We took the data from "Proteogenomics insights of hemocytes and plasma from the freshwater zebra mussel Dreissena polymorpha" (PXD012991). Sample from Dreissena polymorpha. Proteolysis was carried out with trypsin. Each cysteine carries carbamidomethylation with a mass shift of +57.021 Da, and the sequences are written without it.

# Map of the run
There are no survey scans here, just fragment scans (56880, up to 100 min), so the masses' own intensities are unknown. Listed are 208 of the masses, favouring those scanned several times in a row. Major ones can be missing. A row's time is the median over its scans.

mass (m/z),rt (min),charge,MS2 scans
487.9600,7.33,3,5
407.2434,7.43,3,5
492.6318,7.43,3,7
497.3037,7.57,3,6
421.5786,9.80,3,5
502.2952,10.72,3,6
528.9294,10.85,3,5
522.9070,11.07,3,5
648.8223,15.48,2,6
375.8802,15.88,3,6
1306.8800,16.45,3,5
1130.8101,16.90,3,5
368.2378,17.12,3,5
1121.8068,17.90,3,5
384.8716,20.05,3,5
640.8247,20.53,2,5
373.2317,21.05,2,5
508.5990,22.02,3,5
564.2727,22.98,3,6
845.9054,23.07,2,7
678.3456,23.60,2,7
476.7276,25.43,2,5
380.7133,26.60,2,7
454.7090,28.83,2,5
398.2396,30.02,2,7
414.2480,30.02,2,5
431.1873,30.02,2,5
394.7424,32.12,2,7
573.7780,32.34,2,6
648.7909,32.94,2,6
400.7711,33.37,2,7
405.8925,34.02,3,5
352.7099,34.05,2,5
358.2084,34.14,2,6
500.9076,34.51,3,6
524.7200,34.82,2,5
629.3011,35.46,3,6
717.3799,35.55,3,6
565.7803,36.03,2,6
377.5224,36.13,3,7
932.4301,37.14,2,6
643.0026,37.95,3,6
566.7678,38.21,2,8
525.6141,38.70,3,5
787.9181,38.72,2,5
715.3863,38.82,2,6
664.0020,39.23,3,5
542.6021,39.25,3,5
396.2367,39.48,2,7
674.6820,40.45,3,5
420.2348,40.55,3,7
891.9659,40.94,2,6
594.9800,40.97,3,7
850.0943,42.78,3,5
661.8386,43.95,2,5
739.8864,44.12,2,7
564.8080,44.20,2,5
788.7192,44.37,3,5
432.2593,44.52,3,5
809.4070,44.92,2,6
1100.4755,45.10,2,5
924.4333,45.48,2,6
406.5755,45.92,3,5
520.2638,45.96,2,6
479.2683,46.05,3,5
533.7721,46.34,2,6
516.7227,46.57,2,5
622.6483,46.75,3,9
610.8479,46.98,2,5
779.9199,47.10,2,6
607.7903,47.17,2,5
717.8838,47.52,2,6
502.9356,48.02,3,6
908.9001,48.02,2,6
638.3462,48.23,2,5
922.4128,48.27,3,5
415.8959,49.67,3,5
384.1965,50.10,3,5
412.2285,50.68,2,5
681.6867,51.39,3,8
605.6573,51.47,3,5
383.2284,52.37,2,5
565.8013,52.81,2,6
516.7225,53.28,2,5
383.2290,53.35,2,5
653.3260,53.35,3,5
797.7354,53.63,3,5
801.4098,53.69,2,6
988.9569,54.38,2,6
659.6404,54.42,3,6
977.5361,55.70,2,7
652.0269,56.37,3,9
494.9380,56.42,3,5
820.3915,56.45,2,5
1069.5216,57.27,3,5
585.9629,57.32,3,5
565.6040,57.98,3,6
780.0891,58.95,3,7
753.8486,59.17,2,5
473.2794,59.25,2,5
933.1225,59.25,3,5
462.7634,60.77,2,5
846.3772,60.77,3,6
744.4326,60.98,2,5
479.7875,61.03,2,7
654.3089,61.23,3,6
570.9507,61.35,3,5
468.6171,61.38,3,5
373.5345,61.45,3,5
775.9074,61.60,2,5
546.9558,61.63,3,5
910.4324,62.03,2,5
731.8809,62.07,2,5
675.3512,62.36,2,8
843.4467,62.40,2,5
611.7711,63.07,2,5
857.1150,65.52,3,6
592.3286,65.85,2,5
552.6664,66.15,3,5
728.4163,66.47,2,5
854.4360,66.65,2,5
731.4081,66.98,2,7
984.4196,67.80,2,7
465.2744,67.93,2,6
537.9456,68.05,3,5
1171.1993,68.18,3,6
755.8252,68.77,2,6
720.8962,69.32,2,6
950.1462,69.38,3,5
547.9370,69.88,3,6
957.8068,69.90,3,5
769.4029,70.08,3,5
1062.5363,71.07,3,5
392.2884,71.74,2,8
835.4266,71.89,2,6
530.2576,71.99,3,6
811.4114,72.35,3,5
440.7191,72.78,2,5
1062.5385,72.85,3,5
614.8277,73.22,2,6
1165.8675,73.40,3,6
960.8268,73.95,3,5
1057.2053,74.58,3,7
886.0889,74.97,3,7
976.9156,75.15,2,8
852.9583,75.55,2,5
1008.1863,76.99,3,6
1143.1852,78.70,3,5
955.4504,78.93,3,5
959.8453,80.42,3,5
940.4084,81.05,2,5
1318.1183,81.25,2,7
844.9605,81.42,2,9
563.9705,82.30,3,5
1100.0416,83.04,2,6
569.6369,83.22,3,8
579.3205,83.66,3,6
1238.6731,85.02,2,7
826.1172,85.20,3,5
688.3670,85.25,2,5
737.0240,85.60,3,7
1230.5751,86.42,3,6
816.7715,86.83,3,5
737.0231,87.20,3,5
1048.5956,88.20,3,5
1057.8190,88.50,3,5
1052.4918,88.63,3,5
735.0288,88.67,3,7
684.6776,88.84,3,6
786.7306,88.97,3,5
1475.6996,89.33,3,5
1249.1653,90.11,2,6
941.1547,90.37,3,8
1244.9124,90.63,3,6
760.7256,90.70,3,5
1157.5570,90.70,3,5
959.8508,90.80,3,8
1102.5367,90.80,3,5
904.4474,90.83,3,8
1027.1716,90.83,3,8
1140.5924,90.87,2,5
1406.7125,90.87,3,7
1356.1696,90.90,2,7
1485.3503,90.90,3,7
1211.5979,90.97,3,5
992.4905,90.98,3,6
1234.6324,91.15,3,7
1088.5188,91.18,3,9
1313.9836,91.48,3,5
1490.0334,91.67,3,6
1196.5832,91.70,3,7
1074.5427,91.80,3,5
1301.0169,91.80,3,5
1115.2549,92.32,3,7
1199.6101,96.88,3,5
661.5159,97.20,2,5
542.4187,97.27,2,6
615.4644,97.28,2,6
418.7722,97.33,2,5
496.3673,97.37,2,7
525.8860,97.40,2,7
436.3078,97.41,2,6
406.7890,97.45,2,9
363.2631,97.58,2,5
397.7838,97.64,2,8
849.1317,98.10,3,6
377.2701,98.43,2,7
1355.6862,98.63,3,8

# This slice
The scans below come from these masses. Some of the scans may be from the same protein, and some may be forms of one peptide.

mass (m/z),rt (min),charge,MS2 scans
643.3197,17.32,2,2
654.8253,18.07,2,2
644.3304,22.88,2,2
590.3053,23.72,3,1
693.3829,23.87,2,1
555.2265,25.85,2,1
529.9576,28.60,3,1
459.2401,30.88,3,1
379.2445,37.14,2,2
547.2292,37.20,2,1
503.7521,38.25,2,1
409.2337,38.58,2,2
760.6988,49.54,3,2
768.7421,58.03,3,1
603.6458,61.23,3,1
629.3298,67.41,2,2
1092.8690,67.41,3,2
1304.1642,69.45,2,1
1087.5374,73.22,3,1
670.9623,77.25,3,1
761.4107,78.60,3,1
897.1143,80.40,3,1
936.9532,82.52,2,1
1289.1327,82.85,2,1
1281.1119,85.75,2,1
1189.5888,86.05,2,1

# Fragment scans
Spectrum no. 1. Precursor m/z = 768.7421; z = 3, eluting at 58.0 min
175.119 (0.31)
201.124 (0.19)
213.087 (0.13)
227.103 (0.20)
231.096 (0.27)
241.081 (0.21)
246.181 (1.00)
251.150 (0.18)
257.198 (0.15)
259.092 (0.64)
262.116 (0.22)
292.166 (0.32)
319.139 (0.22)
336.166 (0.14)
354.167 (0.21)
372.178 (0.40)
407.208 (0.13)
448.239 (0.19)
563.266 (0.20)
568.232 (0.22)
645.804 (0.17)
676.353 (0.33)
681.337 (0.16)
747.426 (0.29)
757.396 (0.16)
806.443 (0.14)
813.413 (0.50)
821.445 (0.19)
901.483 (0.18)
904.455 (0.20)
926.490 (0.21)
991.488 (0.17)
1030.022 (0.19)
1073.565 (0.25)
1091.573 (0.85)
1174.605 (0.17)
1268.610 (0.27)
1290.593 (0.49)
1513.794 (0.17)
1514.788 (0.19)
Peak labels: {"246.181": "y2", "448.239": "y4", "563.266": "y5", "676.353": "y6", "813.413": "y7", "407.208": "y7 2+", "926.490": "y8", "1073.565": "y9", "1174.605": "y10", "1513.794": "y13", "757.396": "y13 2+", "821.445": "y14 2+", "259.092": "b2", "372.178": "b3", "1030.022": "b17 2+", "241.081": "b2-H2O", "354.167": "b3-H2O", "231.096": "a2", "227.103": "int. PE", "251.150": "int. LH", "257.198": "int. KK", "292.166": "int. YK", "1514.788": "y13 13C"}
Likeliest peptide: EELYKKPEITFLHIDSDVK - very strong

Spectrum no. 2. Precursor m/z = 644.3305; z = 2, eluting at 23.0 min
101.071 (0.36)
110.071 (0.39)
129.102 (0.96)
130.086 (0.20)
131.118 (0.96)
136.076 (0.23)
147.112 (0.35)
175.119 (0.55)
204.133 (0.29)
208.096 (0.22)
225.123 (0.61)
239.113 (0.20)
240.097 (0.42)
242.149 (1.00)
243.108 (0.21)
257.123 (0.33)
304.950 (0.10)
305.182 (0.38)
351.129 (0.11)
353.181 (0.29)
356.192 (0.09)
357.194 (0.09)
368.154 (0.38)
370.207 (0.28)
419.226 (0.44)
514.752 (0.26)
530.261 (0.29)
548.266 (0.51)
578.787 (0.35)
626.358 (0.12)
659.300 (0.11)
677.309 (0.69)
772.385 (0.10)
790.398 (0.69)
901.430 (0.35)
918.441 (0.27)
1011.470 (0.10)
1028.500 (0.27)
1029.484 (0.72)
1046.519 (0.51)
Peak labels: {"147.112": "y1", "204.133": "y2", "305.182": "y3", "419.226": "y4", "548.266": "y5", "677.309": "y6", "790.398": "y7", "918.441": "y8", "1046.519": "y9", "242.149": "b2", "370.207": "b3", "129.102": "y1-H2O", "130.086": "y1-NH3", "530.261": "y5-H2O", "659.300": "y6-H2O", "772.385": "y7-H2O", "901.430": "y8-NH3", "1028.500": "y9-H2O", "1029.484": "y9-NH3", "514.752": "y9-H2O 2+", "578.787": "y10-H2O 2+", "225.123": "b2-NH3", "353.181": "b3-NH3", "257.123": "int. QQ", "101.071": "immonium Q"}
Likeliest peptide: IQQQLEENTGK - very strong

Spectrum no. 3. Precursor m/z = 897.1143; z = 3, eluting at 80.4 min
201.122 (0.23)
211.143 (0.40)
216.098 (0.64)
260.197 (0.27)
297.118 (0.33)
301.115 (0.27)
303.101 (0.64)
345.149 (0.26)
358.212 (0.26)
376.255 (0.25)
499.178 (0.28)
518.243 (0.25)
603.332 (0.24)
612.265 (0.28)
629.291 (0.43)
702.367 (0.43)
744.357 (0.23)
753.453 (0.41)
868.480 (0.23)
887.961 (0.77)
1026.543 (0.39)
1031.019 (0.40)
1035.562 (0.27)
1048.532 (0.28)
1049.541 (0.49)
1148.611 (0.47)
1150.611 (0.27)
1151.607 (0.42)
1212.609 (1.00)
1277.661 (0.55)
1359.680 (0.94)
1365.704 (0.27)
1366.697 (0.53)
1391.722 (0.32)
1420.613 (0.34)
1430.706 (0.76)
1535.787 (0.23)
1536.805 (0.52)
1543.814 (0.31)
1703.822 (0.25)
Peak labels: {"376.255": "y3", "753.453": "y6", "868.480": "y7", "1026.543": "y9", "1212.609": "y11", "1359.680": "y12", "1430.706": "y13", "1543.814": "y14", "1703.822": "y15", "1031.019": "y18 2+", "216.098": "b2", "629.291": "b6", "499.178": "b5-NH3", "612.265": "b6-NH3", "211.143": "int. IP", "301.115": "int. NEG", "358.212": "int. PIF", "518.243": "int. PIFC", "702.367": "int. PIFCLA"}
Likeliest peptide: TNEGNIPIFCLAFGESADYTLTKK - strong

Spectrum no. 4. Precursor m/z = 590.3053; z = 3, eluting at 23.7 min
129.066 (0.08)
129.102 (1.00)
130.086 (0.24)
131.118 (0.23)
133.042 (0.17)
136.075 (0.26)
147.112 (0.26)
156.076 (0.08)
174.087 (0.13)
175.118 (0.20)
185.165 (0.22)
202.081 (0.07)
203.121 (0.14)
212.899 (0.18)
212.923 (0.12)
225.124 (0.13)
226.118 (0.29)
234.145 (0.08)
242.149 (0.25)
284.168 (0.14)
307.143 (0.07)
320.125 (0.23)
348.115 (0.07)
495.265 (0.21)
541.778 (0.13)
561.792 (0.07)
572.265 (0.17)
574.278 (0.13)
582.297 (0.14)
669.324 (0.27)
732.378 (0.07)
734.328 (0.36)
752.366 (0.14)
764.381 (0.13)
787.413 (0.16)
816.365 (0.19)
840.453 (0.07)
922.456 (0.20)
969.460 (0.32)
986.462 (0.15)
Peak labels: {"147.112": "y1", "284.168": "y2", "495.265": "y4", "582.297": "y5", "669.324": "y6", "816.365": "y7", "986.462": "y9", "764.381": "y14 2+", "242.149": "b2", "840.453": "b8", "129.102": "y1-H2O", "130.086": "y1-NH3", "752.366": "y7-CH4SO", "732.378": "y14-CH4SO 2+", "225.124": "b2-NH3", "541.778": "b10-H2O 2+"}
Likeliest peptide: IQANKDLGIM(ox)SSPNHK - very strong

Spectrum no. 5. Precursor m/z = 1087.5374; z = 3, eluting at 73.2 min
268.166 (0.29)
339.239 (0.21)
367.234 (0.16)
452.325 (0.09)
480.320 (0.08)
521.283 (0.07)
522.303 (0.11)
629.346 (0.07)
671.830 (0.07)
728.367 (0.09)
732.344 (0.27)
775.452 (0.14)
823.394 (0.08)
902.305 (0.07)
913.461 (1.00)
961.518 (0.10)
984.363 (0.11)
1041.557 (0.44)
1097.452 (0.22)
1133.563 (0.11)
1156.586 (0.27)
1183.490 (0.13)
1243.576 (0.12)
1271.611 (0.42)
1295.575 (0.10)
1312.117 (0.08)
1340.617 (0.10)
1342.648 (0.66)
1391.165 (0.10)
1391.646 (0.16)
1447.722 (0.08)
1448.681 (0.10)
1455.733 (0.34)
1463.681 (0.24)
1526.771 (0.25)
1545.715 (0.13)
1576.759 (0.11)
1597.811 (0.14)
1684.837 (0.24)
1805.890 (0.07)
Peak labels: {"522.303": "y4", "913.461": "y7", "1041.557": "y8", "521.283": "y8 2+", "1156.586": "y9", "1271.611": "y10", "1342.648": "y11", "671.830": "y11 2+", "1455.733": "y12", "728.367": "y12 2+", "1526.771": "y13", "1597.811": "y14", "1684.837": "y15", "1243.576": "y23 2+", "1312.117": "y24 2+", "1340.617": "y25 2+", "268.166": "b3", "367.234": "b4", "480.320": "b5", "775.452": "b8", "961.518": "b10", "1133.563": "b12", "1463.681": "b15", "732.344": "b15 2+", "1576.759": "b16", "823.394": "b17-H2O 2+", "339.239": "a4", "452.325": "a5"}
Likeliest peptide: GPLVLTGHGEGDSQDISAALADDKPMYALYR - very strong

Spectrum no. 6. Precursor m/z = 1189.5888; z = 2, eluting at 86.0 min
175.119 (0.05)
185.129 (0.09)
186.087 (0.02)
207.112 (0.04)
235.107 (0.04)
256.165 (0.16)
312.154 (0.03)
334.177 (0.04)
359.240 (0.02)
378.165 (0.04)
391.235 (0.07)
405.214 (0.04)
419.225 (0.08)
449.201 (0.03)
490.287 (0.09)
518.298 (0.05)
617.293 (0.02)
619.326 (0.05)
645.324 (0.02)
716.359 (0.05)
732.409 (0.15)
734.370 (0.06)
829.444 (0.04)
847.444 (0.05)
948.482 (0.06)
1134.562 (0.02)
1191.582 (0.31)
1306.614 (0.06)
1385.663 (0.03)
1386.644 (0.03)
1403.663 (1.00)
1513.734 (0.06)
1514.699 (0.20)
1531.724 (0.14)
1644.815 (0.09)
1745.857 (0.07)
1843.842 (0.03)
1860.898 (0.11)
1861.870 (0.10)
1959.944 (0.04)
Peak labels: {"175.119": "y1", "359.240": "y3", "490.287": "y4", "619.326": "y5", "732.409": "y6", "948.482": "y8", "1134.562": "y9", "1191.582": "y10", "1306.614": "y11", "1403.663": "y12", "1644.815": "y14", "1745.857": "y15", "1860.898": "y16", "1959.944": "y17", "185.129": "b2", "256.165": "b3", "419.225": "b4", "518.298": "b5", "734.370": "b7", "1385.663": "y12-H2O", "1386.644": "y12-NH3", "1843.842": "y16-NH3", "716.359": "b7-H2O", "829.444": "b8-H2O", "1513.734": "b14-H2O", "1514.699": "b14-NH3", "391.235": "a4", "207.112": "int. AY-CO", "235.107": "int. AY", "334.177": "int. AYV", "378.165": "int. YVD", "449.201": "int. AYVD"}
Likeliest peptide: ALAYVDTLQPDGWTDIEMALR - very strong

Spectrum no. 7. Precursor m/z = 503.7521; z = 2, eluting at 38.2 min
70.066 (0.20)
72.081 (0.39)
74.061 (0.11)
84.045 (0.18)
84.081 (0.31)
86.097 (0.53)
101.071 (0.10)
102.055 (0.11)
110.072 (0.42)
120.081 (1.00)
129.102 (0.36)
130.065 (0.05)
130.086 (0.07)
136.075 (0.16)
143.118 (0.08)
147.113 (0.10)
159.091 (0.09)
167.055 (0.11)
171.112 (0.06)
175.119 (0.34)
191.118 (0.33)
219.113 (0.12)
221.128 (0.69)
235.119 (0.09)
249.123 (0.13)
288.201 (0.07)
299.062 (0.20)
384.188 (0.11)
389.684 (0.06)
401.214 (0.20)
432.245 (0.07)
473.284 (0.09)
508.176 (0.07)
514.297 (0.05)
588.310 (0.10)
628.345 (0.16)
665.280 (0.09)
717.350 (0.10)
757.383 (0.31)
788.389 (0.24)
Peak labels: {"175.119": "y1", "473.284": "y4", "588.310": "y5", "717.350": "y6", "788.389": "y7", "219.113": "b2", "191.118": "a2", "84.045": "immonium E-H2O", "86.097": "immonium L/I", "102.055": "immonium E", "120.081": "immonium F"}
Likeliest peptide: AFAEDLNAR - strong

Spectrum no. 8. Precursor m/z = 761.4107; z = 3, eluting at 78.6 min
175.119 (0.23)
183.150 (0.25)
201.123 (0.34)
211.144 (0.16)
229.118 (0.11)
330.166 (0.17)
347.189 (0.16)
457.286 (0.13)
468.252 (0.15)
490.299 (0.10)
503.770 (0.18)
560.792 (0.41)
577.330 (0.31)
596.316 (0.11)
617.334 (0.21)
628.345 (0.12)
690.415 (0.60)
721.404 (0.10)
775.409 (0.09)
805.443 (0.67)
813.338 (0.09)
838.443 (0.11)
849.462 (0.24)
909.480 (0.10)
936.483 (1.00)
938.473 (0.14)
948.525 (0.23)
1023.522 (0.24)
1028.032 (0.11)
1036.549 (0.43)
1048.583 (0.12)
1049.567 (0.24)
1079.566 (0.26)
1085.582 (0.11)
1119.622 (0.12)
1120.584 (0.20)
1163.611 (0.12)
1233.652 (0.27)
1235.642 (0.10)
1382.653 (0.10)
Peak labels: {"175.119": "y1", "490.299": "y4", "577.330": "y5", "690.415": "y6", "805.443": "y7", "936.483": "y8", "1049.567": "y9", "1163.611": "y10", "1036.549": "y18 2+", "211.144": "b2", "1048.583": "b9", "1119.622": "b10", "1233.652": "b11", "617.334": "b11 2+", "1028.032": "y18-NH3 2+", "183.150": "a2", "201.123": "int. LS", "229.118": "int. DI", "596.316": "int. PLRND"}
Likeliest peptide: IPPLRNDIEANIMDLSTITR - very strong
Another precursor seems to contribute: LTDIMVQFQALSR/2 at m/z 761.41, with b3 330.166, y6 721.404, y7 849.462, y8 948.525, y9 1079.566

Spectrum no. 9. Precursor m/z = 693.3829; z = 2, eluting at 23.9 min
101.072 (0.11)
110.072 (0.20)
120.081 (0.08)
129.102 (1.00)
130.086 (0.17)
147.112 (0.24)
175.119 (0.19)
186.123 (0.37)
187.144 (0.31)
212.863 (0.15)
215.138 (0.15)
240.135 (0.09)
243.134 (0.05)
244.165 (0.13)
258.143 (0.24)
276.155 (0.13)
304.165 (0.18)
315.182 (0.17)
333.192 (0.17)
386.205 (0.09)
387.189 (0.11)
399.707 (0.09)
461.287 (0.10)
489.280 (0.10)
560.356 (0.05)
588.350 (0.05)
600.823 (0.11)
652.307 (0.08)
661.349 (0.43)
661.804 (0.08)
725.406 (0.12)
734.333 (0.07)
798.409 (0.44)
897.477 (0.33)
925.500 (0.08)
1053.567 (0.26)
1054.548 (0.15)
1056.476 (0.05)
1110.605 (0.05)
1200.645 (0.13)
Peak labels: {"147.112": "y1", "276.155": "y2", "661.349": "y6", "798.409": "y7", "399.707": "y7 2+", "897.477": "y8", "1053.567": "y10", "1200.645": "y11", "600.823": "y11 2+", "186.123": "b2", "333.192": "b3", "489.280": "b5", "588.350": "b6", "725.406": "b7", "1110.605": "b11", "129.102": "y1-H2O", "130.086": "y1-NH3", "258.143": "y2-H2O", "386.205": "y3-H2O", "387.189": "y3-NH3", "315.182": "b3-H2O", "461.287": "a5", "560.356": "a6", "304.165": "int. FGV", "101.072": "immonium Q", "110.072": "immonium H", "120.081": "immonium F"}
Likeliest peptide: GKFGVVHGSIQEK - very strong

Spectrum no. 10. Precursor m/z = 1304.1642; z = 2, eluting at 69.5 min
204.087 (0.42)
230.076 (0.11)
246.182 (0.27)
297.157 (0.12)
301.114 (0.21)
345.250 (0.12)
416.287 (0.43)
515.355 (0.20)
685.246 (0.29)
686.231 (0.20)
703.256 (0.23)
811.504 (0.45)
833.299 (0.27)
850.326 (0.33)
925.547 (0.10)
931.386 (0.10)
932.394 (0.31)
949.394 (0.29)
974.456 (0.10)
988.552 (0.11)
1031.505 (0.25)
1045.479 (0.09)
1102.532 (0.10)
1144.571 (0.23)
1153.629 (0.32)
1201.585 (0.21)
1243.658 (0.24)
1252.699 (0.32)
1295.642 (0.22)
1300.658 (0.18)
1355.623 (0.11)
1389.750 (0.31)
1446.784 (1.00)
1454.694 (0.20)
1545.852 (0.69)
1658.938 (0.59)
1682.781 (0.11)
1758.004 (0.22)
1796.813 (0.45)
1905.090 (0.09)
Peak labels: {"246.182": "y2", "345.250": "y3", "416.287": "y4", "515.355": "y5", "811.504": "y8", "925.547": "y9", "1153.629": "y11", "1252.699": "y12", "1389.750": "y13", "1446.784": "y14", "1545.852": "y15", "1658.938": "y16", "1758.004": "y17", "1905.090": "y18", "988.552": "y19 2+", "230.076": "b2", "301.114": "b3", "703.256": "b7", "850.326": "b8", "949.394": "b9", "1355.623": "b13", "1454.694": "b14", "1682.781": "b16", "1796.813": "b17", "685.246": "b7-H2O", "686.231": "b7-NH3", "833.299": "b8-NH3", "931.386": "b9-H2O", "974.456": "b19-NH3 2+", "1295.642": "prec-NH3 2+", "297.157": "int. PAQ"}
Likeliest peptide: NDATDDAFVIVGHVNNNPAQVAVVK - very strong

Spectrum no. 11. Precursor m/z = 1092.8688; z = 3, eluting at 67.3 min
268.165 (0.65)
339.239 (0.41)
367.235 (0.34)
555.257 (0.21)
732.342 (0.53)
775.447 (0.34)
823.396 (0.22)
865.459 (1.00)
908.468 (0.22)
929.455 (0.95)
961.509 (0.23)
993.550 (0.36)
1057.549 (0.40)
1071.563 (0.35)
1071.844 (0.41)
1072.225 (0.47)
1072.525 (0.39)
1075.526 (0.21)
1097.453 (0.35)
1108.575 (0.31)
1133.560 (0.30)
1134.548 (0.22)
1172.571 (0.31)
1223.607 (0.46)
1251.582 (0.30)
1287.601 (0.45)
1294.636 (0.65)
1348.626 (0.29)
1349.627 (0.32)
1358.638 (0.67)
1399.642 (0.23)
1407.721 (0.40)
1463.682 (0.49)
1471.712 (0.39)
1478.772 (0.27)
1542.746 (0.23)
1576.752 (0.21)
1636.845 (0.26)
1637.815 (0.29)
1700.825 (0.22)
Against scan 5, this peptide measures about 15.99 Da heavier. Recurring here: scan 5's b3, b4, b8, b10, b12, b15, b15 2+ and b16. Moved by the same mass: scan 5's y7 to 929.455, y8 to 1057.549, y9 to 1172.571, y10 to 1287.601, y11 to 1358.638.
Peak labels: {"929.455": "y7", "1057.549": "y8", "1172.571": "y9", "1287.601": "y10", "1358.638": "y11", "1471.712": "y12", "1542.746": "y13", "1700.825": "y15", "1072.525": "y19 2+", "1251.582": "y23 2+", "268.165": "b3", "367.235": "b4", "775.447": "b8", "961.509": "b10", "1133.560": "b12", "1348.626": "b14", "1463.682": "b15", "732.342": "b15 2+", "1576.752": "b16", "865.459": "y7-CH4SO", "993.550": "y8-CH4SO", "1108.575": "y9-CH4SO", "1223.607": "y10-CH4SO", "1294.636": "y11-CH4SO", "1407.721": "y12-CH4SO", "1478.772": "y13-CH4SO", "823.396": "b17-H2O 2+", "339.239": "a4", "1349.627": "b14 13C"}
Likeliest peptide: GPLVLTGHGEGDSQDISAALADDKPM(ox)YALYR - very strong

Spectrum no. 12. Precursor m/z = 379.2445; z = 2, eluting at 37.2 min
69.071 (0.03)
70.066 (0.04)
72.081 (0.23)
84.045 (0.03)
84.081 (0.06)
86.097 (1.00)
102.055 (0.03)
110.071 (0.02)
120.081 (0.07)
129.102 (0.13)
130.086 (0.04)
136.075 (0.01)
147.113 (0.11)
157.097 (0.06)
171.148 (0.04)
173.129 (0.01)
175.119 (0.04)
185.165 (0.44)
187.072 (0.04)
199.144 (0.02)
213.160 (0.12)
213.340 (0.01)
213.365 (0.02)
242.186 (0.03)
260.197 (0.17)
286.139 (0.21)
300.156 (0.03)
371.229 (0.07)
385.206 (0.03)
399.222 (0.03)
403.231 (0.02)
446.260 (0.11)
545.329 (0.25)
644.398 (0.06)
Peak labels: {"147.113": "y1", "260.197": "y2", "446.260": "y4", "545.329": "y5", "644.398": "y6", "213.160": "b2", "129.102": "y1-H2O", "130.086": "y1-NH3", "242.186": "y2-H2O", "371.229": "y3-H2O", "185.165": "a2", "157.097": "int. VG", "171.148": "int. VV-CO", "187.072": "int. GE", "199.144": "int. VV", "286.139": "int. VGE", "300.156": "int. GEI", "385.206": "int. VVGE", "399.222": "int. VGEI", "72.081": "immonium V", "84.045": "immonium E-H2O", "84.081": "immonium K-NH3", "86.097": "immonium L/I", "102.055": "immonium E"}
Likeliest peptide: IVVGEIK - strong

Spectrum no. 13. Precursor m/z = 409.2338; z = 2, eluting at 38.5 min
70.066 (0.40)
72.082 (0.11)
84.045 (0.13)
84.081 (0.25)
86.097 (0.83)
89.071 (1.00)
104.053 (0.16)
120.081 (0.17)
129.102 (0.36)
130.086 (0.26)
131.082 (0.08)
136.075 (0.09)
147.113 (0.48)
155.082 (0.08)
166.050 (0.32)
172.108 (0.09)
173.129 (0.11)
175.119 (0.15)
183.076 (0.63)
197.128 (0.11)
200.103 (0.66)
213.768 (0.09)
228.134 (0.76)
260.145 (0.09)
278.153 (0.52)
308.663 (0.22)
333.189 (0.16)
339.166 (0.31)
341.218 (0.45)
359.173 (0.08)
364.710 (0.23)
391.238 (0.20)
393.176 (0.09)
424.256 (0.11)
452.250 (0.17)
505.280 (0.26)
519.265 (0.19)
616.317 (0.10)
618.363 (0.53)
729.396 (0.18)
Peak labels: {"147.113": "y1", "278.153": "y2", "391.238": "y3", "618.363": "y5", "200.103": "b2", "129.102": "y1-H2O", "130.086": "y1-NH3", "729.396": "y6-NH3", "183.076": "b2-NH3", "172.108": "a2", "228.134": "int. QV", "341.218": "int. VQI", "72.082": "immonium V", "84.045": "immonium Q-NH3", "84.081": "immonium K-NH3", "86.097": "immonium L/I", "104.053": "immonium M"}
Likeliest peptide: AQVQIMK - moderate

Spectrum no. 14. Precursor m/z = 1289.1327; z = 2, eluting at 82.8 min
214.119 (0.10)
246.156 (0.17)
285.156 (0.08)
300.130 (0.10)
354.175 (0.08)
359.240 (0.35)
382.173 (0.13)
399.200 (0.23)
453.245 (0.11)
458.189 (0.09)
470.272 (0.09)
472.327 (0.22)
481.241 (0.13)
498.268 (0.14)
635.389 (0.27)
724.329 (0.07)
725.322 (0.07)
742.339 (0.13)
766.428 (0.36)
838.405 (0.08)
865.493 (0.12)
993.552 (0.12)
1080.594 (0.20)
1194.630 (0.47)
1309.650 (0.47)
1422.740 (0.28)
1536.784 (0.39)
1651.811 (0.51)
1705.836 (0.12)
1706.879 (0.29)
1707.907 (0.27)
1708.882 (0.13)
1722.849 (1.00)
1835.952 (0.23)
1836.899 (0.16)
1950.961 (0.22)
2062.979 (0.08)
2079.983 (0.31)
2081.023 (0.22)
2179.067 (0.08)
Peak labels: {"246.156": "y2", "359.240": "y3", "472.327": "y4", "635.389": "y5", "766.428": "y6", "865.493": "y7", "993.552": "y8", "1080.594": "y9", "1194.630": "y10", "1309.650": "y11", "1422.740": "y12", "1536.784": "y13", "1651.811": "y14", "1722.849": "y15", "1835.952": "y16", "1950.961": "y17", "2079.983": "y18", "2179.067": "y19", "285.156": "b3", "399.200": "b4", "498.268": "b5", "742.339": "b7", "1705.836": "y15-NH3", "2062.979": "y18-NH3", "382.173": "b4-NH3", "481.241": "b5-NH3", "724.329": "b7-H2O", "838.405": "b8-NH3", "470.272": "a5", "214.119": "int. NV", "300.130": "int. GQN", "458.189": "int. NVED"}
Likeliest peptide: VGQNVEDIADNLDNSQVMYILAR - very strong

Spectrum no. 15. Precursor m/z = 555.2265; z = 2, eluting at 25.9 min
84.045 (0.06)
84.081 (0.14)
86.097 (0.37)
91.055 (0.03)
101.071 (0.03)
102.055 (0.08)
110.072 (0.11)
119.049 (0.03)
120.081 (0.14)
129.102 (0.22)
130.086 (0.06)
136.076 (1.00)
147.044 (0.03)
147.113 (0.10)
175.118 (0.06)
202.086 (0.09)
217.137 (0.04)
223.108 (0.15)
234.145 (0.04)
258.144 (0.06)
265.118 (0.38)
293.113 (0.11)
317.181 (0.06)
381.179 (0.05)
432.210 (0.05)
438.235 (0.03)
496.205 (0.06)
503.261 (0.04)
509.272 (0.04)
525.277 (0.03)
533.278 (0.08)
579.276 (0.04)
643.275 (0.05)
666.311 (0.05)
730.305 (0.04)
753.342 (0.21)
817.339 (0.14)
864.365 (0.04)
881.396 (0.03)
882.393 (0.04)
Peak labels: {"147.113": "y1", "234.145": "y2", "381.179": "y3", "496.205": "y4", "643.275": "y5", "730.305": "y6", "817.339": "y7", "293.113": "b2", "129.102": "y1-H2O", "130.086": "y1-NH3", "317.181": "y3-CH4SO", "432.210": "y4-CH4SO", "579.276": "y5-CH4SO", "666.311": "y6-CH4SO", "753.342": "y7-CH4SO", "265.118": "a2", "84.045": "immonium E-H2O", "84.081": "immonium K-NH3", "102.055": "immonium E", "120.081": "immonium F", "136.076": "immonium Y"}
Likeliest peptide: YESSFDM(ox)SK - very strong

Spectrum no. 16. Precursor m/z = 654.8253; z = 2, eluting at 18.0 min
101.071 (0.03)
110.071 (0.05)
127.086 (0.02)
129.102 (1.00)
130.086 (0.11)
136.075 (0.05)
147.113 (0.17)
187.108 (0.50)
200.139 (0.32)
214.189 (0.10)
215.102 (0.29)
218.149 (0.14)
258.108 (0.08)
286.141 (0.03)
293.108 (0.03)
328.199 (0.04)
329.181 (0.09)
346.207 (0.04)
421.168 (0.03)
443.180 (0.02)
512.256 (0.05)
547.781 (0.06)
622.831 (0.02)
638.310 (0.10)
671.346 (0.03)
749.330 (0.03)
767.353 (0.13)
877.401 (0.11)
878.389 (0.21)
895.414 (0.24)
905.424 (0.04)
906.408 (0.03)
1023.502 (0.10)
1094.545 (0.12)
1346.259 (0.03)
Peak labels: {"147.113": "y1", "218.149": "y2", "346.207": "y3", "638.310": "y5", "767.353": "y6", "895.414": "y7", "1023.502": "y8", "512.256": "y8 2+", "1094.545": "y9", "547.781": "y9 2+", "215.102": "b2", "286.141": "b3", "671.346": "b6", "129.102": "y1-H2O", "130.086": "y1-NH3", "200.139": "y2-H2O", "328.199": "y3-H2O", "329.181": "y3-NH3", "877.401": "y7-H2O", "878.389": "y7-NH3", "187.108": "a2", "258.108": "int. QE", "421.168": "int. QEY", "101.071": "immonium Q", "136.075": "immonium Y"}
Likeliest peptide: DVAKQEYEQAK - very strong

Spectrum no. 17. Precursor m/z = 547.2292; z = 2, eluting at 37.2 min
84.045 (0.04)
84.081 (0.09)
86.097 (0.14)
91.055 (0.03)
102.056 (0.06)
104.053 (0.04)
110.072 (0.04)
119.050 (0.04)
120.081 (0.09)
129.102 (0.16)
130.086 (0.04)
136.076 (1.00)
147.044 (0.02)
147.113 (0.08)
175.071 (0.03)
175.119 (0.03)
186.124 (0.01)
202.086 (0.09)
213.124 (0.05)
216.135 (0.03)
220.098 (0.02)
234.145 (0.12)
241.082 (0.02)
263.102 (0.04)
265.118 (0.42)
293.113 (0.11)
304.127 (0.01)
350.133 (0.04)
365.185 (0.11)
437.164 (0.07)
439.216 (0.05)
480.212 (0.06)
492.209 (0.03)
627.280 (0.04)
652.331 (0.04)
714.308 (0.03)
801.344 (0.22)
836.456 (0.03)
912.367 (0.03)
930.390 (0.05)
Against scan 15, the neutral mass is about 15.99 Da lighter. Recurring here: that scan's b2, y1 and y2. Shifted by that mass: scan 15's y3 to 365.185, y4 to 480.212, y5 to 627.280, y6 to 714.308, y7 to 801.344.
Peak labels: {"147.113": "y1", "234.145": "y2", "365.185": "y3", "480.212": "y4", "627.280": "y5", "714.308": "y6", "801.344": "y7", "930.390": "y8", "293.113": "b2", "129.102": "y1-H2O", "130.086": "y1-NH3", "216.135": "y2-H2O", "265.118": "a2", "175.071": "int. SS", "263.102": "int. FD", "350.133": "int. SFD", "437.164": "int. SSFD", "84.045": "immonium E-H2O", "84.081": "immonium K-NH3", "102.056": "immonium E", "104.053": "immonium M", "120.081": "immonium F", "136.076": "immonium Y"}
Likeliest peptide: YESSFDMSK - very strong

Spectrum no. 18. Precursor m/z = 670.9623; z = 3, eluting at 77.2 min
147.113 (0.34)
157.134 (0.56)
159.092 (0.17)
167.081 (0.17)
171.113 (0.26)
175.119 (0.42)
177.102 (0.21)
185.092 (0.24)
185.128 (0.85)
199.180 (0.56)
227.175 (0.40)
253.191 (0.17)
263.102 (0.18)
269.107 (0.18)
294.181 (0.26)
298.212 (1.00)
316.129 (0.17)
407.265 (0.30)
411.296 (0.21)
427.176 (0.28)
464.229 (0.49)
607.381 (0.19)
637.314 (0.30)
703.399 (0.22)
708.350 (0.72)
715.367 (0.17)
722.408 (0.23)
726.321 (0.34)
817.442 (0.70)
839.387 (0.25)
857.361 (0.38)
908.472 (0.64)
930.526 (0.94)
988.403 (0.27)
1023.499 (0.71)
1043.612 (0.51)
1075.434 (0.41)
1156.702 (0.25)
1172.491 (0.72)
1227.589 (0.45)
Peak labels: {"175.119": "y1", "464.229": "y4", "726.321": "y6", "857.361": "y7", "988.403": "y8", "1075.434": "y9", "1172.491": "y10", "269.107": "b2", "427.176": "b4", "637.314": "b6", "708.350": "b7", "839.387": "b8"}
Likeliest peptide: HMASPLAMPSMMFDSMAR - very strong
Another precursor seems to contribute: LGFDGEDSILFK/2 at m/z 670.84, with y1 147.113, b2 171.113, y2 294.181, y3 407.265, y5 607.381, y6 722.408, y8 908.472, y9 1023.499, y11 1227.589

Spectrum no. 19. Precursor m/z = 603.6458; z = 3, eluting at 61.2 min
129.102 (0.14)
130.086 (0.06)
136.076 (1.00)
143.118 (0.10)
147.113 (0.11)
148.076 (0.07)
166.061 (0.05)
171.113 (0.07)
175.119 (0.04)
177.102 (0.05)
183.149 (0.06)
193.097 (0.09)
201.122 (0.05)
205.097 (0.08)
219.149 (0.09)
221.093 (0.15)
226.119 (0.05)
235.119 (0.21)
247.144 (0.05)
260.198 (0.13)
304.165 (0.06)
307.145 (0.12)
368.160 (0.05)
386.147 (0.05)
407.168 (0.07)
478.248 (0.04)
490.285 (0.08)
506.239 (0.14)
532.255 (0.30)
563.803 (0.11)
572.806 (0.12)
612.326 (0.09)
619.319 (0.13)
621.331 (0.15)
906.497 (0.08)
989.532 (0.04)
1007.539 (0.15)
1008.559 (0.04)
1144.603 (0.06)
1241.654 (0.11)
Peak labels: {"147.113": "y1", "260.198": "y2", "490.285": "y4", "906.497": "y8", "1007.539": "y9", "1144.603": "y10", "572.806": "y10 2+", "1241.654": "y11", "621.331": "y11 2+", "221.093": "b2", "368.160": "b3", "129.102": "y1-H2O", "130.086": "y1-NH3", "989.532": "y9-H2O", "563.803": "y10-H2O 2+", "612.326": "y11-H2O 2+", "193.097": "a2", "177.102": "int. GF-CO", "201.122": "int. VT", "205.097": "int. GF", "219.149": "int. FV-CO", "235.119": "int. PH", "247.144": "int. FV", "304.165": "int. GFV", "136.076": "immonium Y"}
Likeliest peptide: YGFVTPHTSMVVTELK - very strong

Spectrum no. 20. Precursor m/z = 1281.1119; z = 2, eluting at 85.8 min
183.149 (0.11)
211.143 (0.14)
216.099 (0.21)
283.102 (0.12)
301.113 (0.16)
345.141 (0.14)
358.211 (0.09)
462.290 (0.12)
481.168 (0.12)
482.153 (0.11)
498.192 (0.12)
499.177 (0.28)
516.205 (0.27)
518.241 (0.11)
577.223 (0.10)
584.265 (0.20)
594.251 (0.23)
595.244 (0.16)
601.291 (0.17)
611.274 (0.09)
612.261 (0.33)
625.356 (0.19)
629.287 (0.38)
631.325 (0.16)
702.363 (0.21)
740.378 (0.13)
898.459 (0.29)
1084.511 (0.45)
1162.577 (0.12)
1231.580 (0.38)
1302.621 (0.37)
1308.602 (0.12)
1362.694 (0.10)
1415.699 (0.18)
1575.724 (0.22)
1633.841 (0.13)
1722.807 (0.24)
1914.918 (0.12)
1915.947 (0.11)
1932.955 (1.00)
Relative to scan 3, the neutral mass is about 128.11 Da lighter. The peaks in common include scan 3's b2 and b6. Shifted by that mass: that scan's y7 to 740.378 (y6 here), y11 to 1084.511 (y10 here), y12 to 1231.580 (y11 here), y13 to 1302.621 (y12 here), y14 to 1415.699 (y13 here).
Peak labels: {"462.290": "y4", "625.356": "y5", "740.378": "y6", "898.459": "y8", "1084.511": "y10", "1231.580": "y11", "1302.621": "y12", "1415.699": "y13", "1575.724": "y14", "1722.807": "y15", "1932.955": "y17", "216.099": "b2", "345.141": "b3", "516.205": "b5", "629.287": "b6", "1914.918": "y17-H2O", "1915.947": "y17-NH3", "498.192": "b5-H2O", "499.177": "b5-NH3", "611.274": "b6-H2O", "612.261": "b6-NH3", "601.291": "a6", "183.149": "int. IP-CO", "211.143": "int. IP", "283.102": "int. NEG-H2O", "301.113": "int. NEG", "358.211": "int. PIF", "518.241": "int. PIFC", "631.325": "int. PIFCL", "702.363": "int. PIFCLA"}
Likeliest peptide: TNEGNIPIFCLAFGESADYTLTK - very strong

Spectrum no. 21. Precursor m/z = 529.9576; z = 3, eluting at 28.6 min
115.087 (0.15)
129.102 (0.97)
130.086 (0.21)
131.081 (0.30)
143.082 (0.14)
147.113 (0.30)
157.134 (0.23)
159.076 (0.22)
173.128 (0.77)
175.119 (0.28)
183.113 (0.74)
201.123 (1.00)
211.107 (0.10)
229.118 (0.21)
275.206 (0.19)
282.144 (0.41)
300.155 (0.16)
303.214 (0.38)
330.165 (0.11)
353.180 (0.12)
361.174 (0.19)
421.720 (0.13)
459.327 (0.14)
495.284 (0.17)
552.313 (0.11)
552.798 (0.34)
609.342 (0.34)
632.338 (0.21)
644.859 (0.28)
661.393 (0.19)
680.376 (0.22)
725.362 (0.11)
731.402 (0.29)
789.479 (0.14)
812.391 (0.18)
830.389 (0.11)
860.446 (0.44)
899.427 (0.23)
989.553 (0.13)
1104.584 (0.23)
Peak labels: {"147.113": "y1", "275.206": "y2", "459.327": "y4", "661.393": "y6", "789.479": "y7", "989.553": "y9", "495.284": "y9 2+", "1104.584": "y10", "552.798": "y10 2+", "609.342": "y11 2+", "644.859": "y12 2+", "680.376": "y13 2+", "229.118": "b2", "300.155": "b3", "129.102": "y1-H2O", "130.086": "y1-NH3", "211.107": "b2-H2O", "282.144": "b3-H2O", "353.180": "b4-H2O", "201.123": "a2", "115.087": "int. AA-CO", "143.082": "int. AA"}
Likeliest peptide: EVAAIDAEKSDALKK - very strong
Another precursor seems to contribute: SLEVDVDKR/2 at m/z 530.79, with y1 175.119, y2 303.214, b3 330.165, y5 632.338, y6 731.402, y7 860.446

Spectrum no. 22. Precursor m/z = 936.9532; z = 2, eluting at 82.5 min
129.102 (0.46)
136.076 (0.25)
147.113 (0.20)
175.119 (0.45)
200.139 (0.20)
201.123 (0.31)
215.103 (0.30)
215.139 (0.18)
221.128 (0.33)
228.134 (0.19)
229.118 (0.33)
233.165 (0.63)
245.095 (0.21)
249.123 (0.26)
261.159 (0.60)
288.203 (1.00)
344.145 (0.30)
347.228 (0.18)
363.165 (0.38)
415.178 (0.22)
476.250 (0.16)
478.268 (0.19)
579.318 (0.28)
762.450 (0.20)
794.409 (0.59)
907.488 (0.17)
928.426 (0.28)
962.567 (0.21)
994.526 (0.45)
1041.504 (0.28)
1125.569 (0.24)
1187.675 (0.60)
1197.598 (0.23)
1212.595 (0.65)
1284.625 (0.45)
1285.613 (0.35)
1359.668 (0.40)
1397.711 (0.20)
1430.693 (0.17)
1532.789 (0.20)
Peak labels: {"147.113": "y1", "347.228": "y3", "478.268": "y4", "579.318": "y5", "794.409": "y7", "907.488": "y8", "994.526": "y9", "1125.569": "y10", "1212.595": "y11", "1359.668": "y12", "1430.693": "y13", "215.103": "b2", "129.102": "y1-H2O", "344.145": "int. DLD"}
Likeliest peptide: VDLDAFSMSISQTMSIK - strong

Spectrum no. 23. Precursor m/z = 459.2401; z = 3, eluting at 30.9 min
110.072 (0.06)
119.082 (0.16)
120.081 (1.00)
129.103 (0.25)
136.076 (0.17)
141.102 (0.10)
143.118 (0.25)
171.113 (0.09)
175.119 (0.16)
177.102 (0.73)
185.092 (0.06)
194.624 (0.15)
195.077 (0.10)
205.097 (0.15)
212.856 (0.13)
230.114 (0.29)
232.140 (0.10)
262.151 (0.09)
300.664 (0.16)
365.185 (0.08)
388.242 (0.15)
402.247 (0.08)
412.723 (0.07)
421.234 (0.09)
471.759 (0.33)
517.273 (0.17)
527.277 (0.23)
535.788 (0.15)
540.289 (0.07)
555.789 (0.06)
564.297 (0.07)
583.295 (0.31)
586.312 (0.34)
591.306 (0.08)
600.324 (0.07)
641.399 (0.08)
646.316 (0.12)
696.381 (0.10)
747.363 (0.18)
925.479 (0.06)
Peak labels: {"175.119": "y1", "232.140": "y2", "388.242": "y3", "194.624": "y3 2+", "600.324": "y5", "300.664": "y5 2+", "421.234": "y7 2+", "471.759": "y8 2+", "535.788": "y9 2+", "586.312": "y10 2+", "205.097": "b2", "583.295": "y5-NH3", "696.381": "y6-NH3", "412.723": "y7-NH3 2+", "925.479": "y8-NH3", "527.277": "y9-NH3 2+", "177.102": "a2", "230.114": "int. TQ", "120.081": "immonium F"}
Likeliest peptide: GFTQTQLPDRGR - very strong

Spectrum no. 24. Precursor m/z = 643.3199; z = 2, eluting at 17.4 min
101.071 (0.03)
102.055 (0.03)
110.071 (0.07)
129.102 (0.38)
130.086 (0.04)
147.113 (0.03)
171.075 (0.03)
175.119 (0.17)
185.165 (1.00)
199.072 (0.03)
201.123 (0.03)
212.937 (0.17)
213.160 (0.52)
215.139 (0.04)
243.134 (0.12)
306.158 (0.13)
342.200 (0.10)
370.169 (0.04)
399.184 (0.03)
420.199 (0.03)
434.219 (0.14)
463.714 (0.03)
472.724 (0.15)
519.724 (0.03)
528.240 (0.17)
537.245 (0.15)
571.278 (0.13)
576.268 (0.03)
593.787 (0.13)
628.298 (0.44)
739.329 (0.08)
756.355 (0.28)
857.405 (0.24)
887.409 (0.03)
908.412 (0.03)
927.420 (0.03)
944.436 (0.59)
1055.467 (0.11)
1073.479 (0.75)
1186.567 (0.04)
Peak labels: {"175.119": "y1", "306.158": "y2", "434.219": "y3", "571.278": "y4", "628.298": "y5", "756.355": "y6", "857.405": "y7", "944.436": "y8", "472.724": "y8 2+", "1073.479": "y9", "537.245": "y9 2+", "1186.567": "y10", "593.787": "y10 2+", "213.160": "b2", "342.200": "b3", "739.329": "y6-NH3", "370.169": "y6-NH3 2+", "420.199": "y7-H2O 2+", "927.420": "y8-NH3", "463.714": "y8-H2O 2+", "1055.467": "y9-H2O", "528.240": "y9-H2O 2+", "185.165": "a2", "215.139": "int. LE-CO", "243.134": "int. LE", "101.071": "immonium Q", "102.055": "immonium E", "110.071": "immonium H"}
Likeliest peptide: VLESTQGHQMR - very strong

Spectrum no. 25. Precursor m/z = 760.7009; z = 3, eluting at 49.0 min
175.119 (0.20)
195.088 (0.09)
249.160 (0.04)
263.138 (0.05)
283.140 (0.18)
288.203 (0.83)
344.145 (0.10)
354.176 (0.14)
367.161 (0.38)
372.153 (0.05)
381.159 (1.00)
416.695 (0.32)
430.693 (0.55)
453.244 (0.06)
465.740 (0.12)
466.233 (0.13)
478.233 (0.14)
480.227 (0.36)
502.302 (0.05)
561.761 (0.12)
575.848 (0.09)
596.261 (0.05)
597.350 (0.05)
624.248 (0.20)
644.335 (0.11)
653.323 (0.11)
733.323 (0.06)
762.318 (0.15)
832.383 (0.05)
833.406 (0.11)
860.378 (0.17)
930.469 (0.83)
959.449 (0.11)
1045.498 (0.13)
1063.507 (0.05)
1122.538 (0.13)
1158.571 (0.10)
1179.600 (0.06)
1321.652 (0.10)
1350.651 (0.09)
Peak labels: {"478.233": "y4", "930.469": "y9", "465.740": "y9 2+", "1045.498": "y10", "1158.571": "y11", "1321.652": "y12", "195.088": "b2", "624.248": "b5", "381.159": "b6 2+", "860.378": "b7", "430.693": "b7 2+", "959.449": "b8", "480.227": "b8 2+", "561.761": "b9 2+", "1063.507": "y19-NH3 2+", "372.153": "b6-H2O 2+", "596.261": "a5", "832.383": "a7", "263.138": "int. VY", "283.140": "int. PGQ", "354.176": "int. PGQA", "453.244": "int. PGQAV"}
Likeliest peptide: HGHYEHVVYIDPGQAVAEMK - very strong

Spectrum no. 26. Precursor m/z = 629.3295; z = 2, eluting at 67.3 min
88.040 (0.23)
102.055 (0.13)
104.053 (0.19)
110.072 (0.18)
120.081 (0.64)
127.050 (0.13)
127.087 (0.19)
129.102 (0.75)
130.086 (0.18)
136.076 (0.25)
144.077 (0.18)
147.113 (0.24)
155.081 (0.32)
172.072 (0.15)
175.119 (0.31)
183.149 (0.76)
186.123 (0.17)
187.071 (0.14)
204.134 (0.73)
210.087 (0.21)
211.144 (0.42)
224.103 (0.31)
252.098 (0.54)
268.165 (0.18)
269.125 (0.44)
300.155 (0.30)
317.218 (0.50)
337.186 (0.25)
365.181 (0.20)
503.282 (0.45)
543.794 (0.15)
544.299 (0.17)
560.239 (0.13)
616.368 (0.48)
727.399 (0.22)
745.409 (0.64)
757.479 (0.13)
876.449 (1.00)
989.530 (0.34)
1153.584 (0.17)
Peak labels: {"147.113": "y1", "204.134": "y2", "317.218": "y3", "503.282": "y5", "616.368": "y6", "745.409": "y7", "876.449": "y8", "989.530": "y9", "543.794": "y10 2+", "172.072": "b2", "269.125": "b3", "129.102": "y1-H2O", "130.086": "y1-NH3", "186.123": "y2-H2O", "727.399": "y7-H2O", "252.098": "b3-NH3", "365.181": "b4-NH3", "144.077": "a2", "127.087": "int. GP-CO", "155.081": "int. GP", "183.149": "int. PL-CO", "187.071": "int. GE", "211.144": "int. PL", "268.165": "int. GPL", "300.155": "int. ELG", "102.055": "immonium E", "104.053": "immonium M", "544.299": "y10 2+ 13C"}
Likeliest peptide: NGPLMELGEIGK - very strong

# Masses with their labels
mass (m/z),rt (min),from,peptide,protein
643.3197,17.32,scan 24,VLESTQGHQMR,Coactosin-like protein (A0A9D4J1C8)
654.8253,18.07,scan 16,DVAKQEYEQAK,Uncharacterized protein (A0A9D4JPL9)
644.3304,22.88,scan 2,IQQQLEENTGK,Coactosin-like protein (A0A9D4J1C8)
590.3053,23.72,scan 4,IQANKDLGIM(ox)SSPNHK,Uncharacterized protein (A0A9D4JPL9)
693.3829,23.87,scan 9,GKFGVVHGSIQEK,Coactosin-like protein (A0A9D4J1C8)
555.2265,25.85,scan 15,YESSFDM(ox)SK,Coactosin-like protein (A0A9D4J1C8)
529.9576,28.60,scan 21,EVAAIDAEKSDALKK,Uncharacterized protein (A0A9D4JPL9)
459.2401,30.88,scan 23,GFTQTQLPDRGR,Coactosin-like protein (A0A9D4J1C8)
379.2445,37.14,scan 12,IVVGEIK,Uncharacterized protein (A0A9D4JPL9)
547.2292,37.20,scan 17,YESSFDMSK,Coactosin-like protein (A0A9D4J1C8)
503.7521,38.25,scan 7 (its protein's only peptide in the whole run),AFAEDLNAR,GOLD domain-containing protein (A0A9D4DE74) (rests on one peptide)
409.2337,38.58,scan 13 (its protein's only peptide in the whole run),AQVQIMK (uncertain),"Uncharacterized protein (A0A9D4CEJ1), if the peptide is right (rests on one peptide)"
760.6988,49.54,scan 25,HGHYEHVVYIDPGQAVAEMK,Uncharacterized protein (A0A9D4JPL9)
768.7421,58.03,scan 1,EELYKKPEITFLHIDSDVK,Uncharacterized protein (A0A9D4JPL9)
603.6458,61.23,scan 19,YGFVTPHTSMVVTELK,Uncharacterized protein (A0A9D4JPL9)
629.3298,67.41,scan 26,NGPLMELGEIGK,Uncharacterized protein (A0A9D4JPL9)
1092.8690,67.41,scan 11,GPLVLTGHGEGDSQDISAALADDKPM(ox)YALYR,Coactosin-like protein (A0A9D4J1C8)
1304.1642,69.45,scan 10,NDATDDAFVIVGHVNNNPAQVAVVK,Coactosin-like protein (A0A9D4J1C8)
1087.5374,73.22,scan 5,GPLVLTGHGEGDSQDISAALADDKPMYALYR,Coactosin-like protein (A0A9D4J1C8)
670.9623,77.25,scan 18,HMASPLAMPSMMFDSMAR,Uncharacterized protein (A0A9D4JPL9)
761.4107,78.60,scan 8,IPPLRNDIEANIMDLSTITR,Uncharacterized protein (A0A9D4JPL9)
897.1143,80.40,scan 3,TNEGNIPIFCLAFGESADYTLTKK,Uncharacterized protein (A0A9D4JPL9)
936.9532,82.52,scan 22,VDLDAFSMSISQTMSIK,Uncharacterized protein (A0A9D4JPL9)
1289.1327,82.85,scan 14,VGQNVEDIADNLDNSQVMYILAR,Coactosin-like protein (A0A9D4J1C8)
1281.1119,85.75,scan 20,TNEGNIPIFCLAFGESADYTLTK,Uncharacterized protein (A0A9D4JPL9)
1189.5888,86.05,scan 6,ALAYVDTLQPDGWTDIEMALR,Uncharacterized protein (A0A9D4JPL9)

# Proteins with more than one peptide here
- Scans 1, 3, 4, 6, 8, 12, 16, 18, 19, 20, 21, 22, 25 and 26: 14 peptides of Uncharacterized protein (DPMN_117771, A0A9D4JPL9). These scans cover residues 23-41, 86-92, 95-105, 150-169, 185-204, 337-357, 403-426, 564-578, 587-602, 630-647, 651-666, 804-820 and 827-838 of its 884 residues.
- Scans 2, 5, 9, 10, 11, 14, 15, 17, 23 and 24: 8 peptides of Coactosin-like protein (DPMN_149713, A0A9D4J1C8). These scans cover residues 22-78, 98-110, 131-141, 145-167 and 216-246 of its 323 residues.